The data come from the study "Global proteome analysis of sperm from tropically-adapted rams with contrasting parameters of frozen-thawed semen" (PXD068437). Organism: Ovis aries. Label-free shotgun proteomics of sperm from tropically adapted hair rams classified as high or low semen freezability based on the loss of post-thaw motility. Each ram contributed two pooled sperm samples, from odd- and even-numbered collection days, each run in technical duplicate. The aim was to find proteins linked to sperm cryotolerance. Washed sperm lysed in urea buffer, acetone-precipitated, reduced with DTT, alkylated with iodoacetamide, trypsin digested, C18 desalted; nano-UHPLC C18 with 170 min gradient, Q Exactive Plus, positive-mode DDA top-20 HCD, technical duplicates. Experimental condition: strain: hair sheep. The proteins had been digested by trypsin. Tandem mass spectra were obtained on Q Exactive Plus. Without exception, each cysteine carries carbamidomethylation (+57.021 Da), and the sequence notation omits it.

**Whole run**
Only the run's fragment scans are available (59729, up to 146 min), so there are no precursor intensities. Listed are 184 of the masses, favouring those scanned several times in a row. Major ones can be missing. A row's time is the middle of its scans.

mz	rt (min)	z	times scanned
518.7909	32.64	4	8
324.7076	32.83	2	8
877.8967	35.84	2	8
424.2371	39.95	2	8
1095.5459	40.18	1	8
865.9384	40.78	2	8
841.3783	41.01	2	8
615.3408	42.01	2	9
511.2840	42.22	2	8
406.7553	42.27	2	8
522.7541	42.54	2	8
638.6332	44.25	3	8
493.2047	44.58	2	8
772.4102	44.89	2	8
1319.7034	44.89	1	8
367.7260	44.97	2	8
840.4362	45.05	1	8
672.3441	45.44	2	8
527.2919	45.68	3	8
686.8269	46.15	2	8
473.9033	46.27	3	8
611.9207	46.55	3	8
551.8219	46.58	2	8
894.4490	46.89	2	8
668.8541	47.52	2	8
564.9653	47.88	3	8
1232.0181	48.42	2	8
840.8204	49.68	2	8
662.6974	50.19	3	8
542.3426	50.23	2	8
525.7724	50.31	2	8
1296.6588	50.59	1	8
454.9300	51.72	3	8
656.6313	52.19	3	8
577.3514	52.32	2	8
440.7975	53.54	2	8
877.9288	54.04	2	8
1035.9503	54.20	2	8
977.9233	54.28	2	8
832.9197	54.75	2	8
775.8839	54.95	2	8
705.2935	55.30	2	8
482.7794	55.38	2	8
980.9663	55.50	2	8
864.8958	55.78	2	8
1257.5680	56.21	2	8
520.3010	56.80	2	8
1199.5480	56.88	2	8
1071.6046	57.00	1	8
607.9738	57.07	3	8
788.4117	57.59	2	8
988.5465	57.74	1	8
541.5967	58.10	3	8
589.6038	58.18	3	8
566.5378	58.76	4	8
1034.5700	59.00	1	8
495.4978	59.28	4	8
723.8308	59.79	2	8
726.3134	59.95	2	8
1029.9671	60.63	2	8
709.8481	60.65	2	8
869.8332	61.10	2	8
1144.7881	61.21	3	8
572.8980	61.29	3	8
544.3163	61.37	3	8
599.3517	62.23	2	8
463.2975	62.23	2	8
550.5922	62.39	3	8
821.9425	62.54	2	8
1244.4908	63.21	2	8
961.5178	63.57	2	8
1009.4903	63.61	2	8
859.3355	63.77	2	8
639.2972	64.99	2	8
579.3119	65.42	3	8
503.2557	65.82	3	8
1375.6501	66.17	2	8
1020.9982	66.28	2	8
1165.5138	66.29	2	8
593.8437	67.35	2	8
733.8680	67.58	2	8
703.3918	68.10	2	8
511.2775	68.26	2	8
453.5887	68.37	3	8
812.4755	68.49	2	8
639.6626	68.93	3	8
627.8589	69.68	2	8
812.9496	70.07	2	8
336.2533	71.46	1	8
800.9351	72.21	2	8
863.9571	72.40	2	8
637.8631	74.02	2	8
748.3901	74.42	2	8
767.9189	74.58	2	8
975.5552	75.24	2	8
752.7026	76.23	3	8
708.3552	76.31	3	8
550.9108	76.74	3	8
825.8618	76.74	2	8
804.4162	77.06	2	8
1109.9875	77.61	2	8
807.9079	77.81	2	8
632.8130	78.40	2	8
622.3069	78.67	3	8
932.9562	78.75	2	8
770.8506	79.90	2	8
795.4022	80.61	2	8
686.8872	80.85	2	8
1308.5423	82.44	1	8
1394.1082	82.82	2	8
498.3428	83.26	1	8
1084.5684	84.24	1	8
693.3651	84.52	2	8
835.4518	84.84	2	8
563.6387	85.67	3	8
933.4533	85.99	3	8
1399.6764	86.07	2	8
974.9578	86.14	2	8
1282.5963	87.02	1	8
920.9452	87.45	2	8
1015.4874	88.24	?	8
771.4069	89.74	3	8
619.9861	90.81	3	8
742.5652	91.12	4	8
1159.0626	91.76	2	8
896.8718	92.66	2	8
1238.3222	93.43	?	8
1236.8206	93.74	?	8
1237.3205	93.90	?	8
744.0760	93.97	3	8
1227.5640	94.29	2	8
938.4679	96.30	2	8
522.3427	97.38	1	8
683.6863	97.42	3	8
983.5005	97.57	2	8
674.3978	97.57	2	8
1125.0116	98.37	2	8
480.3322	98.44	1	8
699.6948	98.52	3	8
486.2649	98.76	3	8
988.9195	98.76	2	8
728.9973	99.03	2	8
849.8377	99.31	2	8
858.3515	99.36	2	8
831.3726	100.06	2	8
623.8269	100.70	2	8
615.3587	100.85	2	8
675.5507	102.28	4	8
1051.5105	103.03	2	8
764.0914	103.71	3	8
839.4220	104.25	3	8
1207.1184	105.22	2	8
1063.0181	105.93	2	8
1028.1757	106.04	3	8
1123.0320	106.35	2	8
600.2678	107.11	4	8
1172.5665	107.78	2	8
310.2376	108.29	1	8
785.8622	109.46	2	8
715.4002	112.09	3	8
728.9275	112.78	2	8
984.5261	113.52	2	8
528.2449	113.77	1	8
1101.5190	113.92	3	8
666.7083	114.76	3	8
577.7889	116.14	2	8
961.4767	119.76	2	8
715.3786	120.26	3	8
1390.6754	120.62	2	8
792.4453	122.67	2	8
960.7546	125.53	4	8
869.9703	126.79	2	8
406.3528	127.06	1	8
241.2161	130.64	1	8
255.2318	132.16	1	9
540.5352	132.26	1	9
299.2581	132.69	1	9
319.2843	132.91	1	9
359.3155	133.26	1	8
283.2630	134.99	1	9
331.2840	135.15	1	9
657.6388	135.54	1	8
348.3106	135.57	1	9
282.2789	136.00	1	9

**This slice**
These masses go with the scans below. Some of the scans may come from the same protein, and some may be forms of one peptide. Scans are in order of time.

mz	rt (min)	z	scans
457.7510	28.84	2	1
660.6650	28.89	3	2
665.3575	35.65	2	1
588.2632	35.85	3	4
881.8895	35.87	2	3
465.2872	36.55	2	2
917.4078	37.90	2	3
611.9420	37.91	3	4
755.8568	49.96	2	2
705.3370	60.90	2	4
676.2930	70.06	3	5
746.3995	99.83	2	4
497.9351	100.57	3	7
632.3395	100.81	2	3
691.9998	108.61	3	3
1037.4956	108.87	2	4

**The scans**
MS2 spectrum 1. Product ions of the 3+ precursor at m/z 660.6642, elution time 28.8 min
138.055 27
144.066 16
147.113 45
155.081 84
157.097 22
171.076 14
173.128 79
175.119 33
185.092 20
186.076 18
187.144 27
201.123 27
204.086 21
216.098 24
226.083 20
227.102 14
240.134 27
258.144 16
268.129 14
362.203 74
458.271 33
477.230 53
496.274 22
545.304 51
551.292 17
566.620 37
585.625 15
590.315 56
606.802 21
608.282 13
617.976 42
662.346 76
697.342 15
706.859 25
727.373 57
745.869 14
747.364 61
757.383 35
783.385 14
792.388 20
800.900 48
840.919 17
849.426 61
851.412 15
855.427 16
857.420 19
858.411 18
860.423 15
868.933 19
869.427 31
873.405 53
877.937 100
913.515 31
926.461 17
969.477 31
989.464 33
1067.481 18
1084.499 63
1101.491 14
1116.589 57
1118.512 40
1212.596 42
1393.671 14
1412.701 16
Fragment ions:
y1 147.113
int. PG 155.081
int. PS-CO 157.097
int. SL-CO 173.128
int. PS 185.092
int. SL 201.123
int. SQ 216.098
y2-NH3 258.144
y3 362.203
y4 477.230
y16+++ 585.625
y5 590.315
y10++ 606.802
y17+++ 617.976
y12++ 706.859
y6 727.373
y13++ 757.383
y14-NH3++ 792.388
y14++ 800.900
y15-NH3++ 840.919
y15++ 849.426
y7 855.427
y16-H2O++ 868.933
y16-NH3++ 869.427
y16++ 877.937
y17++ 926.461
y8 969.477
y9-NH3 1067.481
y9 1084.499
y10 1212.596
y12 1412.701
Putative peptide: GAPGPSTSLKDNQHLDSQK
Confidence: 99%
Source protein: Uncharacterized protein (JEQ12_019975, A0A6P3TAY9)

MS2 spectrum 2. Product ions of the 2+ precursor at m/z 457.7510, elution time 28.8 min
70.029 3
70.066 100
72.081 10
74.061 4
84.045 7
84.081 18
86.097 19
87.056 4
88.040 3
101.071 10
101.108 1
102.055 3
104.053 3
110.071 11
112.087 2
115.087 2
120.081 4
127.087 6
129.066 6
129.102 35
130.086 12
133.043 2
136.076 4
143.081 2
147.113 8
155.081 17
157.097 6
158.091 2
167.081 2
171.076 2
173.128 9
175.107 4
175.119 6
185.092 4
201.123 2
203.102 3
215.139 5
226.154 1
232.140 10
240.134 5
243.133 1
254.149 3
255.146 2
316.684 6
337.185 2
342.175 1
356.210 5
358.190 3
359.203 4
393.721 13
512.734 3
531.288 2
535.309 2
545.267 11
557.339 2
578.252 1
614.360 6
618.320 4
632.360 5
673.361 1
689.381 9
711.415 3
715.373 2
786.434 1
Relative to scan 1, the neutral mass is about 1065.48 Da lighter. Recurring here: scan 1's y1. Moved by the same mass, divided by the ion's charge: scan 1's y15++ to 316.684 (y6++ here), y17++ to 393.721 (y8++ here).
Fragment ions:
imm P 70.066
imm T 74.061
imm K-NH3 84.081
imm L/I 86.097
a2 101.071
imm K 101.108
int. PG-CO 127.087
b2 129.066
y1-H2O 129.102
y1-NH3 130.086
y1 147.113
int. PG 155.081
int. PS-CO 157.097
int. PS-H2O 167.081
int. SL-CO 173.128
int. PS 185.092
int. SL 201.123
y6++ 316.684
y8++ 393.721
y5 535.309
y6 632.360
y7 689.381
y8 786.434
Putative peptide: GAPGPSTSLK
Confidence: 99%
Source protein: Uncharacterized protein (JEQ12_019975, A0A6P3TAY9)
Another precursor seems to contribute: TTPGVVSPR, charge 2, m/z 457.26; its peaks: y1 175.119, b2 203.102, y3 359.203, y5 557.339, y6 614.360, y7 711.415

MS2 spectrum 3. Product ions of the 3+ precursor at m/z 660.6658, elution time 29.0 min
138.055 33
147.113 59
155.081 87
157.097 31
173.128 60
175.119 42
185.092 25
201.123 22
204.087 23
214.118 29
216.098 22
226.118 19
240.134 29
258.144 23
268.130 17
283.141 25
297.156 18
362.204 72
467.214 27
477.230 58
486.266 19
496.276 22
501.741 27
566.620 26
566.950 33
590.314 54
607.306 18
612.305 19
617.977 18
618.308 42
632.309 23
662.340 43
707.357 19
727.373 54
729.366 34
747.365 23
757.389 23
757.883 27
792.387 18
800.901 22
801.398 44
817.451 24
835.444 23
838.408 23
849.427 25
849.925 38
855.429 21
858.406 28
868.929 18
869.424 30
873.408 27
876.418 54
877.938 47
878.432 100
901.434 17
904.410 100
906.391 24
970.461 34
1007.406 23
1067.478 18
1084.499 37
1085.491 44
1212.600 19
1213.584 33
The same precursor as scan 1 and at about the same time. Shared peaks include scan 1's y7, y9, y10, y13++, y14++, y15++, y16++ and y17+++.
Fragment ions:
y1 147.113
b3 226.118
y2-NH3 258.144
b4 283.141
y3 362.204
y4 477.230
y5 590.314
y17+++ 617.977
b13-H2O++ 618.308
y6 727.373
y13++ 757.389
y14-NH3++ 792.387
y14++ 800.901
y7-NH3 838.408
y15++ 849.427
y15++ M+1 849.925
y7 855.429
y16-H2O++ 868.929
y16-NH3++ 869.424
y16++ 877.938
y9-NH3 1067.478
y9 1084.499
y10 1212.600
Putative peptide: GAPGPSTSLKDNQHLDSQK
Confidence: 98%
Source protein: Uncharacterized protein (JEQ12_019975, A0A6P3TAY9)

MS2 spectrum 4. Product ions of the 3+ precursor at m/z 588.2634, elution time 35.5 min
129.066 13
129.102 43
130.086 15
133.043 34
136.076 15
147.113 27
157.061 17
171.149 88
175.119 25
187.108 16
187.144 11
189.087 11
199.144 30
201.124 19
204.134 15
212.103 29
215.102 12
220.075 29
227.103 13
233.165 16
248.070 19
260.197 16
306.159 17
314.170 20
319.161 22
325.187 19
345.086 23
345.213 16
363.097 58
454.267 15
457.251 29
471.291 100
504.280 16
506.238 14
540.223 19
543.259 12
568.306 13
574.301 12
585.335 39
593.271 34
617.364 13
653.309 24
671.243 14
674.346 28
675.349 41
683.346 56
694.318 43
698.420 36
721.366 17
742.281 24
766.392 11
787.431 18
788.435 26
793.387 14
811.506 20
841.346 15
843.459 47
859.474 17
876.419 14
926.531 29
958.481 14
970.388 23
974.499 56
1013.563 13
Fragment ions:
y1 175.119
a2 189.087
y2 306.159
y4 506.238
y5 593.271
b6 671.243
y6 694.318
b7 742.281
y7 793.387
b8 841.346
b9 970.388
Putative peptide: SEMAHDAVEVTSAEMR
Confidence: 90%
Source protein: Uncharacterized protein (JEQ12_019975, A0A6P3TAY9)

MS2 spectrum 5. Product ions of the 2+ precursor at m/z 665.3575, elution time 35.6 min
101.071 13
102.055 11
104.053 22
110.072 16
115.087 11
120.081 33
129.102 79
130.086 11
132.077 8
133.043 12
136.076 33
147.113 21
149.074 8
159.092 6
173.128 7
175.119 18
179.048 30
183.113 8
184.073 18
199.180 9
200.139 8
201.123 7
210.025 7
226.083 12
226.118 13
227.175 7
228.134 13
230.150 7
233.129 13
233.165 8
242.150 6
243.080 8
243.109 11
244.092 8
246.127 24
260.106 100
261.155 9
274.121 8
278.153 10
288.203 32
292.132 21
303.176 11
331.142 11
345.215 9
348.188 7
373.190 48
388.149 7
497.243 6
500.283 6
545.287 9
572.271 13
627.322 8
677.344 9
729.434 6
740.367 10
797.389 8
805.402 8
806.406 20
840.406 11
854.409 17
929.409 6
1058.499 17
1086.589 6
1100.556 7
Fragment ions:
imm E 102.055
imm F 120.081
y1-H2O 129.102
y1-NH3 130.086
imm Y 136.076
y1 147.113
b2 230.150
y2 261.155
y3 348.188
y6 677.344
y7 840.406
y9 1100.556
Putative peptide: KTFLYSELSNK
Confidence: 99%
Source protein: Uncharacterized protein (JEQ12_019975, A0A6P3TAY9)
Another precursor seems to contribute: CLGFGGPAGPDAGR, charge 2, m/z 666.31; its peaks: y1 175.119, b2 274.121, y3 303.176, b3 331.142, y8 740.367, y9 797.389, y10 854.409, y12 1058.499

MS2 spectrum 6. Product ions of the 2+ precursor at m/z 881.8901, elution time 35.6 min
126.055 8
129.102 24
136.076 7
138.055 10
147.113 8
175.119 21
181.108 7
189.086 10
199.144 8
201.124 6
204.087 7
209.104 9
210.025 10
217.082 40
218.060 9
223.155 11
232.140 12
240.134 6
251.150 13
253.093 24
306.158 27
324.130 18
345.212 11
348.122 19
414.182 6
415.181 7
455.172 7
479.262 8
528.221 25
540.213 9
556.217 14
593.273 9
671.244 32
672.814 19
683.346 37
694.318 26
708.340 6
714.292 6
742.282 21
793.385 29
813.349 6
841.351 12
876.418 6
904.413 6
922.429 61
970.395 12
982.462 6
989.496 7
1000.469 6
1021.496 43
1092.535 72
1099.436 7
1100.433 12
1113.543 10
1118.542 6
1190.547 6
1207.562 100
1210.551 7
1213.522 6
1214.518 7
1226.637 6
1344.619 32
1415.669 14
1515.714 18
Same neutral mass as scan 4, at another charge and at about the same time. Recurring here: scan 4's b7, b8, b9, y1, y2, y5, y6 and y7.
Fragment ions:
y1 175.119
int. AH-CO 181.108
a2 189.086
int. VT 201.124
int. AH 209.104
b2 217.082
int. HD 253.093
y2 306.158
int. AHD 324.130
b3 348.122
int. DAVE 415.181
int. MAHD 455.172
a5 528.221
b5 556.217
y5 593.273
b6 671.244
y12++ 672.814
y6 694.318
b7 742.282
y7 793.385
b8 841.351
y8-H2O 904.413
y8 922.429
b9 970.395
y9 1021.496
y10 1092.535
y11 1207.562
y12 1344.619
y13 1415.669
Putative peptide: SEMAHDAVEVTSAEMR
Confidence: 99%
Source protein: Uncharacterized protein (JEQ12_019975, A0A6P3TAY9)

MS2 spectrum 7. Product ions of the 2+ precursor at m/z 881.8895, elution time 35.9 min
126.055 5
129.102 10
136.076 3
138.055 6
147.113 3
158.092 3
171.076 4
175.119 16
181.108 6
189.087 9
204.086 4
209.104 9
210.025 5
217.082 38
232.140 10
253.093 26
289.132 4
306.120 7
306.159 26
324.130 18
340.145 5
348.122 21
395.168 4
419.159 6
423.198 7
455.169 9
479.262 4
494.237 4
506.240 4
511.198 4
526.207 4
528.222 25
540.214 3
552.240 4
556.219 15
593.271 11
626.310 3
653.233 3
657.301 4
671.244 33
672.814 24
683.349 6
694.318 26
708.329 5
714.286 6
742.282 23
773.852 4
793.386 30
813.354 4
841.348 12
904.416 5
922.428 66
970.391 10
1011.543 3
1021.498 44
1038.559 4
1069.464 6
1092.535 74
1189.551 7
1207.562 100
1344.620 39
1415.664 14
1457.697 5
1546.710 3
The same precursor as scan 6 and at about the same time. The peaks in common include scan 6's y7, y8, y9, y10, y11, y12, y12++ and y13.
Fragment ions:
y1-NH3 158.092
y1 175.119
int. AH-CO 181.108
a2 189.087
int. AH 209.104
b2 217.082
int. HD 253.093
y2-NH3 289.132
y2 306.159
int. AHD 324.130
int. MAH 340.145
b3 348.122
int. AHDA 395.168
b4 419.159
int. HDAV 423.198
int. MAHD 455.169
y4 506.240
a5 528.222
b5 556.219
y5 593.271
b6-H2O 653.233
b6 671.244
y12++ 672.814
y6 694.318
y13++ 708.329
a7 714.286
b7 742.282
y14++ 773.852
y7 793.386
a8 813.354
b8 841.348
y8-H2O 904.416
y8 922.428
b9 970.391
y9 1021.498
b10 1069.464
y10 1092.535
y11-H2O 1189.551
y11 1207.562
y12 1344.620
y13 1415.664
y14 1546.710
Putative peptide: SEMAHDAVEVTSAEMR
Confidence: 99%
Source protein: Uncharacterized protein (JEQ12_019975, A0A6P3TAY9)

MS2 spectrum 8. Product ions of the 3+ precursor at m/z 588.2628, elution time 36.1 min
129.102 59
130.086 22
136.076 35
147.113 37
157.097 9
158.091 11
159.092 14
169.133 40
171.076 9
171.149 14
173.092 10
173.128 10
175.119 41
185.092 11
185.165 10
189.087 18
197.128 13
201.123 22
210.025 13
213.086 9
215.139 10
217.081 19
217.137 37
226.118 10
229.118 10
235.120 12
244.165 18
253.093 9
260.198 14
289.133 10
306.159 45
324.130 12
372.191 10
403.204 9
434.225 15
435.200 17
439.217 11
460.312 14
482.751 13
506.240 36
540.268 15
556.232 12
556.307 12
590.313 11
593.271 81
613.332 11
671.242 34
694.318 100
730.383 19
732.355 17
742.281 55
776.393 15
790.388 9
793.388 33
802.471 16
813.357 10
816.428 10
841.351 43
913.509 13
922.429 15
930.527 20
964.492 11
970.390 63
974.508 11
The same neutral mass as scan 6, at another charge and at about the same time. Recurring here: that scan's b8, b9, y1, y2, y5, y6, y7 and y8.
Fragment ions:
y1-NH3 158.091
int. VT-CO 173.128
y1 175.119
a2 189.087
int. VT 201.123
b2 217.081
int. VE 229.118
int. HD 253.093
y2-NH3 289.133
y2 306.159
int. AHD 324.130
y3 435.200
y4 506.240
y5 593.271
b6 671.242
y6 694.318
b7 742.281
y7 793.388
a8 813.357
b8 841.351
y8 922.429
b9 970.390
Putative peptide: SEMAHDAVEVTSAEMR
Confidence: 99%
Source protein: Uncharacterized protein (JEQ12_019975, A0A6P3TAY9)

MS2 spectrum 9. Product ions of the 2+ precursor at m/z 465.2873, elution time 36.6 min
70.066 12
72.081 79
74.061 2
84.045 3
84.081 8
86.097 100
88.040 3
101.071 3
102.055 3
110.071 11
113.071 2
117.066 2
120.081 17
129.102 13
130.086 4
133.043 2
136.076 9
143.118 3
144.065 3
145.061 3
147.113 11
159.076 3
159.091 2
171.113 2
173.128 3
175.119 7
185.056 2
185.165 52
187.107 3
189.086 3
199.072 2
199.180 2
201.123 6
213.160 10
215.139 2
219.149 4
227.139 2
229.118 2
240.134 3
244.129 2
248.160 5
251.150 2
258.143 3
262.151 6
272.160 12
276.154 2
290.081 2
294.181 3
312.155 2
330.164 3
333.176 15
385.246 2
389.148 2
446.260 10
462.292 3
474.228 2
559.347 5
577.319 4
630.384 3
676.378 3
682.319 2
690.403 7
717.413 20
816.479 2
Fragment ions:
imm V 72.081
imm E-H2O 84.045
imm K-NH3 84.081
imm L/I 86.097
imm E 102.055
y1-H2O 129.102
y1-NH3 130.086
int. LG-CO 143.118
y1 147.113
int. SA 159.076
int. LG 171.113
a2 185.165
int. VS 187.107
b2 213.160
y2-H2O 258.143
int. SAL 272.160
y2 276.154
y3 333.176
int. SALL 385.246
y4 446.260
y5 559.347
y6 630.384
y7 717.413
y8 816.479
Putative peptide: LVSALLGEK
Confidence: 99%
Source protein: Uncharacterized protein (JEQ12_019975, A0A6P3TAY9)

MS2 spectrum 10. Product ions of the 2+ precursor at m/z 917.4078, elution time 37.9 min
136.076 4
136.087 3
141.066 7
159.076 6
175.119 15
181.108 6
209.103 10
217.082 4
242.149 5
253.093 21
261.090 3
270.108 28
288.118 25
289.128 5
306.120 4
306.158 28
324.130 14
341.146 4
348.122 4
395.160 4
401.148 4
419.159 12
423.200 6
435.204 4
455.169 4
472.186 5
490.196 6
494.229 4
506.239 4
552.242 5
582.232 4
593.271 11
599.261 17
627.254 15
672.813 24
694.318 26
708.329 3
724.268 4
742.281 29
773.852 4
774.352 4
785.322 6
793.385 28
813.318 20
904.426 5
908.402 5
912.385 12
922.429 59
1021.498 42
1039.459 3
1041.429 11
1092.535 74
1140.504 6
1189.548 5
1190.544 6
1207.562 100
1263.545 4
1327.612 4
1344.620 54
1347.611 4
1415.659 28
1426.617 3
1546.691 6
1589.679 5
Against scan 4, the neutral mass is about 71.03 Da heavier. Recurring here: that scan's y1, y2, y4, y5, y6 and y7. Shifted by that mass: that scan's b6 to 742.281 (b7 here), b7 to 813.318 (b8 here), b8 to 912.385 (b9 here), b9 to 1041.429 (b10 here).
Fragment ions:
b2-H2O 141.066
b2 159.076
y1 175.119
int. AH-CO 181.108
int. AH 209.103
int. SE 217.082
int. HD 253.093
int. EM 261.090
b3-H2O 270.108
b3 288.118
y2 306.158
int. AHD 324.130
int. SEM 348.122
b4-H2O 401.148
b4 419.159
int. HDAV 423.200
y3 435.204
int. MAHD 455.169
b5-H2O 472.186
b5 490.196
y4 506.239
y5 593.271
a6 599.261
b6 627.254
y12++ 672.813
y6 694.318
y13++ 708.329
b7-H2O 724.268
b7 742.281
y14++ 773.852
y14++ M+1 774.352
a8 785.322
y7 793.385
b8 813.318
y8-H2O 904.426
precursor-H2O++ 908.402
b9 912.385
y8 922.429
y9 1021.498
b10 1041.429
y10 1092.535
b11 1140.504
y11-H2O 1189.548
y11-NH3 1190.544
y11 1207.562
y12 1344.620
y13 1415.659
y14 1546.691
Putative peptide: ASEMAHDAVEVTSAEMR
Confidence: 99%
Source protein: Uncharacterized protein (JEQ12_019975, A0A6P3TAY9)

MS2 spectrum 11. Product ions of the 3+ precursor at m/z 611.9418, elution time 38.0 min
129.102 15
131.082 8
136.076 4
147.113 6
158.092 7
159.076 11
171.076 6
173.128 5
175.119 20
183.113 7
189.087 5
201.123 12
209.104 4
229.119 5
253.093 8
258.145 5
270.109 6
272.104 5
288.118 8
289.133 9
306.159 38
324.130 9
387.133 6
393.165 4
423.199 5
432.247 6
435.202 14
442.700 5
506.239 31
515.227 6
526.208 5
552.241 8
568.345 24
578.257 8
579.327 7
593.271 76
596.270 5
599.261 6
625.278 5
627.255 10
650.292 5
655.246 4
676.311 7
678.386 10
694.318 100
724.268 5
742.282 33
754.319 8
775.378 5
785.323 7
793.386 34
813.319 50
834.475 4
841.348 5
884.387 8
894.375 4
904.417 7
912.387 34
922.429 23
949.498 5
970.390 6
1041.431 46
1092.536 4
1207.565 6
The same neutral mass as scan 10, at another charge and at about the same time. The peaks in common include that scan's y3, y4, y5, y6, y7, y8, y10 and y11.
Fragment ions:
a2 131.082
y1-NH3 158.092
b2 159.076
int. TS-H2O 171.076
int. VT-CO 173.128
y1 175.119
int. VT-H2O 183.113
int. TS 189.087
int. VT 201.123
int. AH 209.104
int. VE 229.119
int. HD 253.093
b3-H2O 270.109
b3 288.118
y2-NH3 289.133
y2 306.159
int. AHD 324.130
int. HDAV 423.199
y3 435.202
y4 506.239
y5 593.271
a6 599.261
b6 627.255
y6-H2O 676.311
y6 694.318
b7-H2O 724.268
b7 742.282
y7-H2O 775.378
a8 785.323
y7 793.386
b8 813.319
a9 884.387
b9-H2O 894.375
y8-H2O 904.417
b9 912.387
y8 922.429
b10 1041.431
y10 1092.536
y11 1207.565
Putative peptide: ASEMAHDAVEVTSAEMR
Confidence: 99%
Source protein: Uncharacterized protein (JEQ12_019975, A0A6P3TAY9)

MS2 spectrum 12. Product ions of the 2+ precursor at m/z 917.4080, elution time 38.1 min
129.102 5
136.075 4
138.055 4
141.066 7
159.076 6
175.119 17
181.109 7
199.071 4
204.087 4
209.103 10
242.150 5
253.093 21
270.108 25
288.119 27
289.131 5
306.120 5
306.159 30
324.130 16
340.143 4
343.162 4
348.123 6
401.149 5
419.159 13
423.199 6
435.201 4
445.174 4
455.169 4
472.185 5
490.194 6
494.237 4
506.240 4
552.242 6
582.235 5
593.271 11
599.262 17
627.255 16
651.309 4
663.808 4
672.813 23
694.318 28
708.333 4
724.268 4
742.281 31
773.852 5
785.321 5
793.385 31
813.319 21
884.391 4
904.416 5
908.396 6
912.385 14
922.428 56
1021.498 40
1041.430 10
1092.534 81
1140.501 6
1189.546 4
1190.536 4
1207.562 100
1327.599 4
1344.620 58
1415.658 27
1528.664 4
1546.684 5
Same precursor as scan 10 and at about the same time. Shared peaks include scan 10's y10, y11, y12, y12++, y13, y13++, y14 and y14++.
Fragment ions:
b2-H2O 141.066
b2 159.076
y1 175.119
int. AH-CO 181.109
int. AH 209.103
int. HD 253.093
b3-H2O 270.108
b3 288.119
y2-NH3 289.131
y2 306.159
int. AHD 324.130
int. MAH 340.143
int. SEM 348.123
b4-H2O 401.149
b4 419.159
int. HDAV 423.199
y3 435.201
int. MAHD 455.169
b5-H2O 472.185
b5 490.194
y4 506.240
y5 593.271
a6 599.262
b6 627.255
y12-H2O++ 663.808
y12++ 672.813
y6 694.318
y13++ 708.333
b7-H2O 724.268
b7 742.281
y14++ 773.852
a8 785.321
y7 793.385
b8 813.319
a9 884.391
y8-H2O 904.416
precursor-H2O++ 908.396
b9 912.385
y8 922.428
y9 1021.498
b10 1041.430
y10 1092.534
b11 1140.501
y11-H2O 1189.546
y11-NH3 1190.536
y11 1207.562
y12-NH3 1327.599
y12 1344.620
y13 1415.658
b15 1528.664
y14 1546.684
Putative peptide: ASEMAHDAVEVTSAEMR
Confidence: 99%
Source protein: Uncharacterized protein (JEQ12_019975, A0A6P3TAY9)

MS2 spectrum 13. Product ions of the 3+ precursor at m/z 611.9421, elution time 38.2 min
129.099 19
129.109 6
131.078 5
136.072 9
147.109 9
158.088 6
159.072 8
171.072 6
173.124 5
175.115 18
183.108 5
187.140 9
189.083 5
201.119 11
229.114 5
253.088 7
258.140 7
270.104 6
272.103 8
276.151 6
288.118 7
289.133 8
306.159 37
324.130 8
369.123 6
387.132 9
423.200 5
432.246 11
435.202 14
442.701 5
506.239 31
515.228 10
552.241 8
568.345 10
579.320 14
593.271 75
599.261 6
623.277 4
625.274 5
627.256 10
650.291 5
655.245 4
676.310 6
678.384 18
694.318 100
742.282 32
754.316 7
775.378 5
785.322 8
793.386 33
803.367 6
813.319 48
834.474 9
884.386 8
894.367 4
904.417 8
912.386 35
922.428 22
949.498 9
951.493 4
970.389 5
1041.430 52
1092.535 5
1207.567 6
Same precursor as scan 11 and at about the same time. The peaks in common include that scan's y3, y4, y5, y6, y7, y8, y10 and y11.
Fragment ions:
b3 288.118
y2-NH3 289.133
y2 306.159
int. AHD 324.130
int. HDAV 423.200
y3 435.202
y4 506.239
y5 593.271
a6 599.261
b6 627.256
y6-H2O 676.310
y6 694.318
b7 742.282
y7-H2O 775.378
a8 785.322
y7 793.386
b8 813.319
y8-H2O 904.417
b9 912.386
y8 922.428
b10 1041.430
y10 1092.535
y11 1207.567
Putative peptide: ASEMAHDAVEVTSAEMR
Confidence: 99%
Source protein: Uncharacterized protein (JEQ12_019975, A0A6P3TAY9)

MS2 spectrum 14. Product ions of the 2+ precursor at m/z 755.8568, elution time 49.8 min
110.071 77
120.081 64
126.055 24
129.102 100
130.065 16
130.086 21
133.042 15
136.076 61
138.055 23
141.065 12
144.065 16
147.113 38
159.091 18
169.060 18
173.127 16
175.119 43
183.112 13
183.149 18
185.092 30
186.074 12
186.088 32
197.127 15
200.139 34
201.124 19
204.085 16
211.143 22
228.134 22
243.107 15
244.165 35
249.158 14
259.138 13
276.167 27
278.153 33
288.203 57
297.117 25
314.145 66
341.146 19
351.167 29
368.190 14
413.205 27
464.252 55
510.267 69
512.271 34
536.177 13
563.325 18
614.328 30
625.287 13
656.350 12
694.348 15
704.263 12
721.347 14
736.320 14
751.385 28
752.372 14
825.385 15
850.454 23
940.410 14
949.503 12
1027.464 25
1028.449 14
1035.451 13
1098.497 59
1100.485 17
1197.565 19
Fragment ions:
y1-H2O 129.102
y1-NH3 130.086
y1 147.113
b2-NH3 169.060
b2 186.088
y2 278.153
b3-NH3 297.117
b3 314.145
y7++ 413.205
y4 464.252
y5 563.325
y9 1027.464
y10 1098.497
y11 1197.565
Putative peptide: ANQVASDMMVSVMK
Confidence: 99%
Source protein: Uncharacterized protein (JEQ12_019975, A0A6P3TAY9)

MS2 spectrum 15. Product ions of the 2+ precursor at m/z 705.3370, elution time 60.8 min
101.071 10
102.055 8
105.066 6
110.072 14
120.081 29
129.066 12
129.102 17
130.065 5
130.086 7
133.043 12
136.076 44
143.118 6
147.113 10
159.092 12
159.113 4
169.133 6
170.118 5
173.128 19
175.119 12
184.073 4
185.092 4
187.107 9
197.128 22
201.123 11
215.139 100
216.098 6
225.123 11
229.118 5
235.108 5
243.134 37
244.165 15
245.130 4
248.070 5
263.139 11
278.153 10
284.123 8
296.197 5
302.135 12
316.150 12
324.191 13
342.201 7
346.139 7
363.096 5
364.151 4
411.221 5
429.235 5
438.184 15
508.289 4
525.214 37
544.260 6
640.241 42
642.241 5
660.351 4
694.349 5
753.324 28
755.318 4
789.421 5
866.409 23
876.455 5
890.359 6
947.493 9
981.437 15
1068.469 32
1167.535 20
Fragment ions:
a1 102.055
y1-H2O 129.102
y1-NH3 130.086
imm C(cam) 133.043
y1 147.113
int. VS-CO 159.113
int. VS 187.107
int. DL-CO 201.123
a2 215.139
b2-H2O 225.123
int. DL 229.118
b2 243.134
int. SC 248.070
y2 278.153
int. VSD-H2O 284.123
int. VSD 302.135
int. SDL 316.150
b3-H2O 324.191
b3 342.201
int. DSC 363.096
b4-H2O 411.221
b4 429.235
y3 438.184
y4 525.214
b5 544.260
y5 640.241
y6 753.324
y7 866.409
y8 981.437
y9 1068.469
y10 1167.535
Putative peptide: EIVSDLIDSCMK
Confidence: 99%
Source protein: Uncharacterized protein (JEQ12_019975, A0A6P3TAY9)

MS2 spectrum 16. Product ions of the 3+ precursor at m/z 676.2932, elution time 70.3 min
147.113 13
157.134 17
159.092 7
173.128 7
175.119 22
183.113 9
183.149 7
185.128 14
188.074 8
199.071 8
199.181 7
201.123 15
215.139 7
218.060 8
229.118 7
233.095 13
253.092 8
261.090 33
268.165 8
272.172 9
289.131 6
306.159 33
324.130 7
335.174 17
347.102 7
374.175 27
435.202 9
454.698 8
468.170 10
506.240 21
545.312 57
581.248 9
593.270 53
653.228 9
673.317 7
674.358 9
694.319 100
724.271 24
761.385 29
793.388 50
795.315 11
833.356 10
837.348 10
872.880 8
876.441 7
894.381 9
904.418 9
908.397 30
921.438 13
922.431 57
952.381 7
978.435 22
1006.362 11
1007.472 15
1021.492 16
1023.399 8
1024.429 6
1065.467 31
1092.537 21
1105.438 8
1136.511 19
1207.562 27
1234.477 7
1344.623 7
Compared with scan 13, this peptide measures about 193.05 Da heavier. Shared peaks include that scan's y3, y4, y5, y6, y7, y8, y10 and y11. Shifted by that mass: scan 13's b8 to 1006.362 (b9 here), b9 to 1105.438 (b10 here), b10 to 1234.477 (b11 here).
Fragment ions:
a2 157.134
int. VT-CO 173.128
y1 175.119
int. VT-H2O 183.113
b2 185.128
int. VT 201.123
int. VE 229.118
int. EM-CO 233.095
int. HD 253.092
int. EM 261.090
y2-NH3 289.131
y2 306.159
a3 324.130
y3 435.202
b9-H3PO4++ 454.698
b8++ 468.170
y4 506.240
y5 593.270
y6 694.319
y7 793.388
b8-H3PO4 837.348
y16-H3PO4++ 872.880
y8-H2O 904.418
b9-H3PO4 908.397
y8 922.431
b9 1006.362
y9 1021.492
y10 1092.537
b10 1105.438
b11-H3PO4 1136.511
y11 1207.562
b11 1234.477
y12 1344.623
Putative peptide: IAS[Phospho]EMAHDAVEVTSAEMR
Confidence: 95%
Source protein: Uncharacterized protein (JEQ12_019975, A0A6P3TAY9)

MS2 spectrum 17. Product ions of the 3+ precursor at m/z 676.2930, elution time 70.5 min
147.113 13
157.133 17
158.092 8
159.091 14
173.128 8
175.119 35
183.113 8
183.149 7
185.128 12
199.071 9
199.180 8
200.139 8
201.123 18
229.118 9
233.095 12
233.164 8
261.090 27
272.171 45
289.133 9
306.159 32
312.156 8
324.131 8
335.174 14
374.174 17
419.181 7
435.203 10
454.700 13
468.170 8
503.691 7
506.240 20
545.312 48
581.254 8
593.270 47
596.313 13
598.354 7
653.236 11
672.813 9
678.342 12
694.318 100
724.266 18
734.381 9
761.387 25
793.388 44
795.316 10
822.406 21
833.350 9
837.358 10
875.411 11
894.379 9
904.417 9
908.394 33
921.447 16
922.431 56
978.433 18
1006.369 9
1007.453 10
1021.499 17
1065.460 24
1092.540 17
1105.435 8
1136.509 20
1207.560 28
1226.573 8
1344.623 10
The same precursor as scan 16 and at about the same time. Recurring here: scan 16's y5, y6, y7, y8, y9, y10, y11 and y12.
Fragment ions:
a2 157.133
y1-NH3 158.092
int. VT-CO 173.128
y1 175.119
int. VT-H2O 183.113
b2 185.128
int. VT 201.123
int. VE 229.118
int. EM-CO 233.095
int. EM 261.090
y2-NH3 289.133
y2 306.159
a3 324.131
b8-H3PO4++ 419.181
y3 435.203
b9-H3PO4++ 454.700
b8++ 468.170
b9++ 503.691
y4 506.240
y5 593.270
y12++ 672.813
y6 694.318
y7 793.388
b8-H3PO4 837.358
y8-H2O 904.417
b9-H3PO4 908.394
y8 922.431
b9 1006.369
b10-H3PO4 1007.453
y9 1021.499
y10 1092.540
b10 1105.435
b11-H3PO4 1136.509
y11 1207.560
y12 1344.623
Putative peptide: IAS[Phospho]EMAHDAVEVTSAEMR
Confidence: 95%
Source protein: Uncharacterized protein (JEQ12_019975, A0A6P3TAY9)

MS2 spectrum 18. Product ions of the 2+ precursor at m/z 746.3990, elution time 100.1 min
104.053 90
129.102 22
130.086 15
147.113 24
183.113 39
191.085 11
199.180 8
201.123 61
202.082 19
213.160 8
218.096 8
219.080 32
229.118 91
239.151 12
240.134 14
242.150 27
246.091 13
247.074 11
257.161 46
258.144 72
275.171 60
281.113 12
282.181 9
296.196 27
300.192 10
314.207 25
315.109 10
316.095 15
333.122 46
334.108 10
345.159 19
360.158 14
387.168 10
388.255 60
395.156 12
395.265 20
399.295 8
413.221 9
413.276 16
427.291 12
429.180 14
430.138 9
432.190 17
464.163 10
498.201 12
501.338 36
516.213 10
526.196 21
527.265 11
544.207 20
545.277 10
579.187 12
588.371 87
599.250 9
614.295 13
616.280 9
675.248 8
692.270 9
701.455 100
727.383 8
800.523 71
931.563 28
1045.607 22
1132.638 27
Fragment ions:
imm M 104.053
y1-H2O 129.102
y1-NH3 130.086
y1 147.113
int. MS-CO 191.085
a2 201.123
int. SN 202.082
int. VL 213.160
int. NM-CO 218.096
int. MS 219.080
b2 229.118
int. IQ 242.150
int. NM 246.091
int. DM 247.074
y2-H2O 257.161
y2-NH3 258.144
y2 275.171
int. VLS-H2O 282.181
int. LSL-H2O 296.196
int. VLS 300.192
int. LSL 314.207
int. MSN-H2O 315.109
int. DMS-H2O 316.095
int. MSN 333.122
int. DMS 334.108
int. NMV 345.159
b3 360.158
y3 388.255
int. VLSL 413.276
int. LSLI 427.291
b4-H2O 429.180
int. SNMV 432.190
int. MSNM 464.163
y4 501.338
b5-NH3 544.207
y5 588.371
b6-NH3 675.248
b6 692.270
y6 701.455
y7 800.523
y8 931.563
y9 1045.607
y10 1132.638
Putative peptide: LDMSNMVLSLIQK
Confidence: 99%
Source protein: Uncharacterized protein (JEQ12_019975, A0A6P3TAY9)

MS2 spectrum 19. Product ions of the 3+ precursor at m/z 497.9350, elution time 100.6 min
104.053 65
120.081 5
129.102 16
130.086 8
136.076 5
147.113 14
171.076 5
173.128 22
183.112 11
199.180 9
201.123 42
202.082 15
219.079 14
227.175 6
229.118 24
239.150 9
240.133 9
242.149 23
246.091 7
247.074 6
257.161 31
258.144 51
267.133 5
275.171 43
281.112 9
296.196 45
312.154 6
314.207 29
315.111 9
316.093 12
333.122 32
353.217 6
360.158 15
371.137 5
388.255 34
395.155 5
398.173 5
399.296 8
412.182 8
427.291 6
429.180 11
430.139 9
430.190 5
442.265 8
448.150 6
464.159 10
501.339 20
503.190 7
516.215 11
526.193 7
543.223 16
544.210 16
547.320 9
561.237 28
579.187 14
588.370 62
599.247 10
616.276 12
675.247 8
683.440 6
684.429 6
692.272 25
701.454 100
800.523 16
Same neutral mass as scan 18, in a different charge state and at about the same time. Shared peaks include that scan's b6, y1, y2, y3, y4, y5, y6 and y7.
Fragment ions:
imm M 104.053
y1-H2O 129.102
y1-NH3 130.086
y1 147.113
int. LI-CO 199.180
a2 201.123
int. SN 202.082
int. MS 219.079
int. LI 227.175
b2 229.118
int. IQ 242.149
int. NM 246.091
int. DM 247.074
y2-H2O 257.161
y2-NH3 258.144
y2 275.171
int. LSL-H2O 296.196
int. LSL 314.207
int. MSN-H2O 315.111
int. MSN 333.122
b3 360.158
y3 388.255
int. LSLI 427.291
b4-H2O 429.180
int. SLIQ 442.265
int. DMSN 448.150
int. MSNM 464.159
y4 501.339
b5-H2O 543.223
b5-NH3 544.210
b5 561.237
y5 588.370
b6-NH3 675.247
y6-H2O 683.440
y6-NH3 684.429
b6 692.272
y6 701.454
y7 800.523
Putative peptide: LDMSNMVLSLIQK
Confidence: 99%
Source protein: Uncharacterized protein (JEQ12_019975, A0A6P3TAY9)

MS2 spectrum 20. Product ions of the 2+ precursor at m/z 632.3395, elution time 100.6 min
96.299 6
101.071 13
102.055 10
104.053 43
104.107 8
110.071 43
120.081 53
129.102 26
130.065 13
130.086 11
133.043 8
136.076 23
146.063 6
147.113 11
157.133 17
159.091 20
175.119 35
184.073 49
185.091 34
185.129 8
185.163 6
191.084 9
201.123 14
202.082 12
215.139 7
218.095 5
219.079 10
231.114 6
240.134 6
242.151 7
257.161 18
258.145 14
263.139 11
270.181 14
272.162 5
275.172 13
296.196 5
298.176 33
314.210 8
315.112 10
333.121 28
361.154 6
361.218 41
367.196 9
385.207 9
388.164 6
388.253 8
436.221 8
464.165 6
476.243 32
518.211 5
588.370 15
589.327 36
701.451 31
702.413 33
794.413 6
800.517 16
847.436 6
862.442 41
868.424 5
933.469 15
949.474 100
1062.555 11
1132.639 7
Compared with scan 19, the neutral mass is about 228.12 Da lighter. Recurring here: scan 19's y1, y2, y3, y5, y6 and y7. Shifted by that mass: that scan's b5 to 333.121 (b3 here), b6 to 464.165 (b4 here).
Fragment ions:
imm Q 101.071
imm M 104.053
y1-H2O 129.102
y1-NH3 130.086
y1 147.113
a2 191.084
b2 219.079
y2-H2O 257.161
y2-NH3 258.145
y2 275.172
b3-H2O 315.112
b3 333.121
y3 388.253
b4 464.165
y5 588.370
y6 701.451
y7 800.517
y10 1132.639
Putative peptide: MSNMVLSLIQK
Confidence: 90%
Source protein: Uncharacterized protein (JEQ12_019975, A0A6P3TAY9)

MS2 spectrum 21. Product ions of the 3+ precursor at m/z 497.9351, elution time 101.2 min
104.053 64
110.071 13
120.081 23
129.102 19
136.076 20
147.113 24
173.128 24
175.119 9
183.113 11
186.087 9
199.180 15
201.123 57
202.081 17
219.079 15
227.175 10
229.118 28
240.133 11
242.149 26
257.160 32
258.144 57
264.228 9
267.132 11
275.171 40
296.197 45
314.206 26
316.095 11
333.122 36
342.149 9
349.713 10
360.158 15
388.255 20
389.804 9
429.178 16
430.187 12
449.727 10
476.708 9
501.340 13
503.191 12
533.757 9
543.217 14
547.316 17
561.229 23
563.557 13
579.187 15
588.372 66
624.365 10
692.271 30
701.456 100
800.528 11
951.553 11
Same neutral mass as scan 18, in a different charge state. Recurring here: that scan's b6, y1, y2, y3, y4, y5, y6 and y7.
Fragment ions:
imm M 104.053
y1-H2O 129.102
y1 147.113
int. LI-CO 199.180
a2 201.123
int. SN 202.081
int. MS 219.079
int. LI 227.175
b2 229.118
int. IQ 242.149
y2-H2O 257.160
y2-NH3 258.144
y2 275.171
int. LSL-H2O 296.197
int. LSL 314.206
int. MSN 333.122
b3-H2O 342.149
b3 360.158
y3 388.255
b4-H2O 429.178
y4 501.340
b5-H2O 543.217
b5 561.229
y5 588.372
b6 692.271
y6 701.456
y7 800.528
Putative peptide: LDMSNMVLSLIQK
Confidence: 99%
Source protein: Uncharacterized protein (JEQ12_019975, A0A6P3TAY9)

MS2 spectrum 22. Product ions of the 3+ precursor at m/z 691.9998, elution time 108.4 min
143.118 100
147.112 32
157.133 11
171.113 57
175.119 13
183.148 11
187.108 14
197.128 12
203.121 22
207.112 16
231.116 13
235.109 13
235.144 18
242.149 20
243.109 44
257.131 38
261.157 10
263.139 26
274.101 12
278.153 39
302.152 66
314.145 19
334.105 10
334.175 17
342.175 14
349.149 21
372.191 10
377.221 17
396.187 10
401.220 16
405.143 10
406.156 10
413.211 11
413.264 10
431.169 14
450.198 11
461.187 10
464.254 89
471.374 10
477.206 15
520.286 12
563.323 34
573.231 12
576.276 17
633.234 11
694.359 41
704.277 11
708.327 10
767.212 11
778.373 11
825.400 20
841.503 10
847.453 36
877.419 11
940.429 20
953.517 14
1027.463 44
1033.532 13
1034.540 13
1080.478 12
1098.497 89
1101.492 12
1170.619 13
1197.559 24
Relative to scan 14, this peptide measures about 563.28 Da heavier. Recurring here: scan 14's y1, y2, y4, y5, y7++, y9, y10 and y11. Moved by the same mass: that scan's b3 to 877.419 (b8 here).
Fragment ions:
a2 143.118
y1 147.112
b2 171.113
int. VS 187.108
int. MV-CO 203.121
int. YA-CO 207.112
int. MV 231.116
int. YA 235.109
int. VY-CO 235.144
int. NQ 243.109
int. VY 263.139
int. ASD 274.101
y2 278.153
b3 302.152
int. ANQ 314.145
int. SDM 334.105
int. VYA 334.175
int. NQV 342.175
int. YAN 349.149
y3 377.221
b4 401.220
int. ASDM 405.143
y7++ 413.211
y4 464.254
int. YANQ 477.206
y5 563.323
y6 694.359
y7 825.400
b8 877.419
y8 940.429
y9 1027.463
y10-H2O 1080.478
y10 1098.497
y11 1197.559
Putative peptide: GLMVYANQVASDMMVSVMK
Confidence: 99%
Source protein: Uncharacterized protein (JEQ12_019975, A0A6P3TAY9)

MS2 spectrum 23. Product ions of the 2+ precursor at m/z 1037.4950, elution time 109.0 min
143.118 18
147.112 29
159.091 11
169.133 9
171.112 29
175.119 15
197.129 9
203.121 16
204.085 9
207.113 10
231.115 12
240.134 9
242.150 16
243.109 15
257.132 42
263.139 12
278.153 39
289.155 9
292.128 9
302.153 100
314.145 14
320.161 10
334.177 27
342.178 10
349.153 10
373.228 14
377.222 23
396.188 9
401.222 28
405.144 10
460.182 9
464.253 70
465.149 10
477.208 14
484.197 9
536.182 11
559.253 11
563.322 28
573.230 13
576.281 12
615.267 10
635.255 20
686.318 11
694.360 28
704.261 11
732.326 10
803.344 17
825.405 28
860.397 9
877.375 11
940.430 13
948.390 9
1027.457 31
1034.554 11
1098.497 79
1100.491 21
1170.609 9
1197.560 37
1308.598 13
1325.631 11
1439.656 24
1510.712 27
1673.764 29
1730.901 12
The same neutral mass as scan 22, in a different charge state. The peaks in common include that scan's y4, y5, y6, y7, y8, y9, y10 and y11.
Fragment ions:
a2 143.118
y1 147.112
b2 171.112
int. MV-CO 203.121
int. MV 231.115
int. NQ 243.109
int. VY 263.139
y2 278.153
b3 302.153
int. ANQ 314.145
int. VYA 334.177
int. NQV 342.178
int. YAN 349.153
a4 373.228
y3 377.222
b4 401.222
int. ASDM 405.144
y4 464.253
int. SDMM 465.149
int. YANQ 477.208
y5 563.322
y6 694.360
b7-NH3 732.326
y7 825.405
b8-NH3 860.397
y8 940.430
y9 1027.457
y10 1098.497
y11 1197.560
y12-NH3 1308.598
y12 1325.631
y13 1439.656
y14 1510.712
y15 1673.764
Putative peptide: GLMVYANQVASDMMVSVMK
Confidence: 99%
Source protein: Uncharacterized protein (JEQ12_019975, A0A6P3TAY9)

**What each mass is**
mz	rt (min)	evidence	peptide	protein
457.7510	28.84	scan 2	GAPGPSTSLK	Uncharacterized protein (A0A6P3TAY9)
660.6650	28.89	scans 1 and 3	GAPGPSTSLKDNQHLDSQK	Uncharacterized protein (A0A6P3TAY9)
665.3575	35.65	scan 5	KTFLYSELSNK	Uncharacterized protein (A0A6P3TAY9)
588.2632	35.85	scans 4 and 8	SEMAHDAVEVTSAEMR	Uncharacterized protein (A0A6P3TAY9)
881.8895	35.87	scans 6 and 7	SEMAHDAVEVTSAEMR	Uncharacterized protein (A0A6P3TAY9)
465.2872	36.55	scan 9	LVSALLGEK	Uncharacterized protein (A0A6P3TAY9)
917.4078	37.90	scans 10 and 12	ASEMAHDAVEVTSAEMR	Uncharacterized protein (A0A6P3TAY9)
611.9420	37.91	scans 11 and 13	ASEMAHDAVEVTSAEMR	Uncharacterized protein (A0A6P3TAY9)
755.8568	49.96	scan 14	ANQVASDMMVSVMK	Uncharacterized protein (A0A6P3TAY9)
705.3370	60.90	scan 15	EIVSDLIDSCMK	Uncharacterized protein (A0A6P3TAY9)
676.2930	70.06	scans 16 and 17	IAS[Phospho]EMAHDAVEVTSAEMR	Uncharacterized protein (A0A6P3TAY9)
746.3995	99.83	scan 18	LDMSNMVLSLIQK	Uncharacterized protein (A0A6P3TAY9)
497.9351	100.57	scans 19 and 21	LDMSNMVLSLIQK	Uncharacterized protein (A0A6P3TAY9)
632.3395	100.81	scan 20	MSNMVLSLIQK	Uncharacterized protein (A0A6P3TAY9)
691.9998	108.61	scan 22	GLMVYANQVASDMMVSVMK	Uncharacterized protein (A0A6P3TAY9)
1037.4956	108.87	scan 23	GLMVYANQVASDMMVSVMK	Uncharacterized protein (A0A6P3TAY9)

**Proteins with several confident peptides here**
- Scans 1, 2, 3, 4, 5, 6, 7, 8, 9, 10, 11, 12, 13, 14, 15, 16, 17, 18, 19, 20, 21, 22 and 23: 12 peptides of Uncharacterized protein (JEQ12_019975, A0A6P3TAY9). These scans cover residues 273-290, 302-312, 335-353, 380-391, 433-441 and 608-639 of its 860 residues.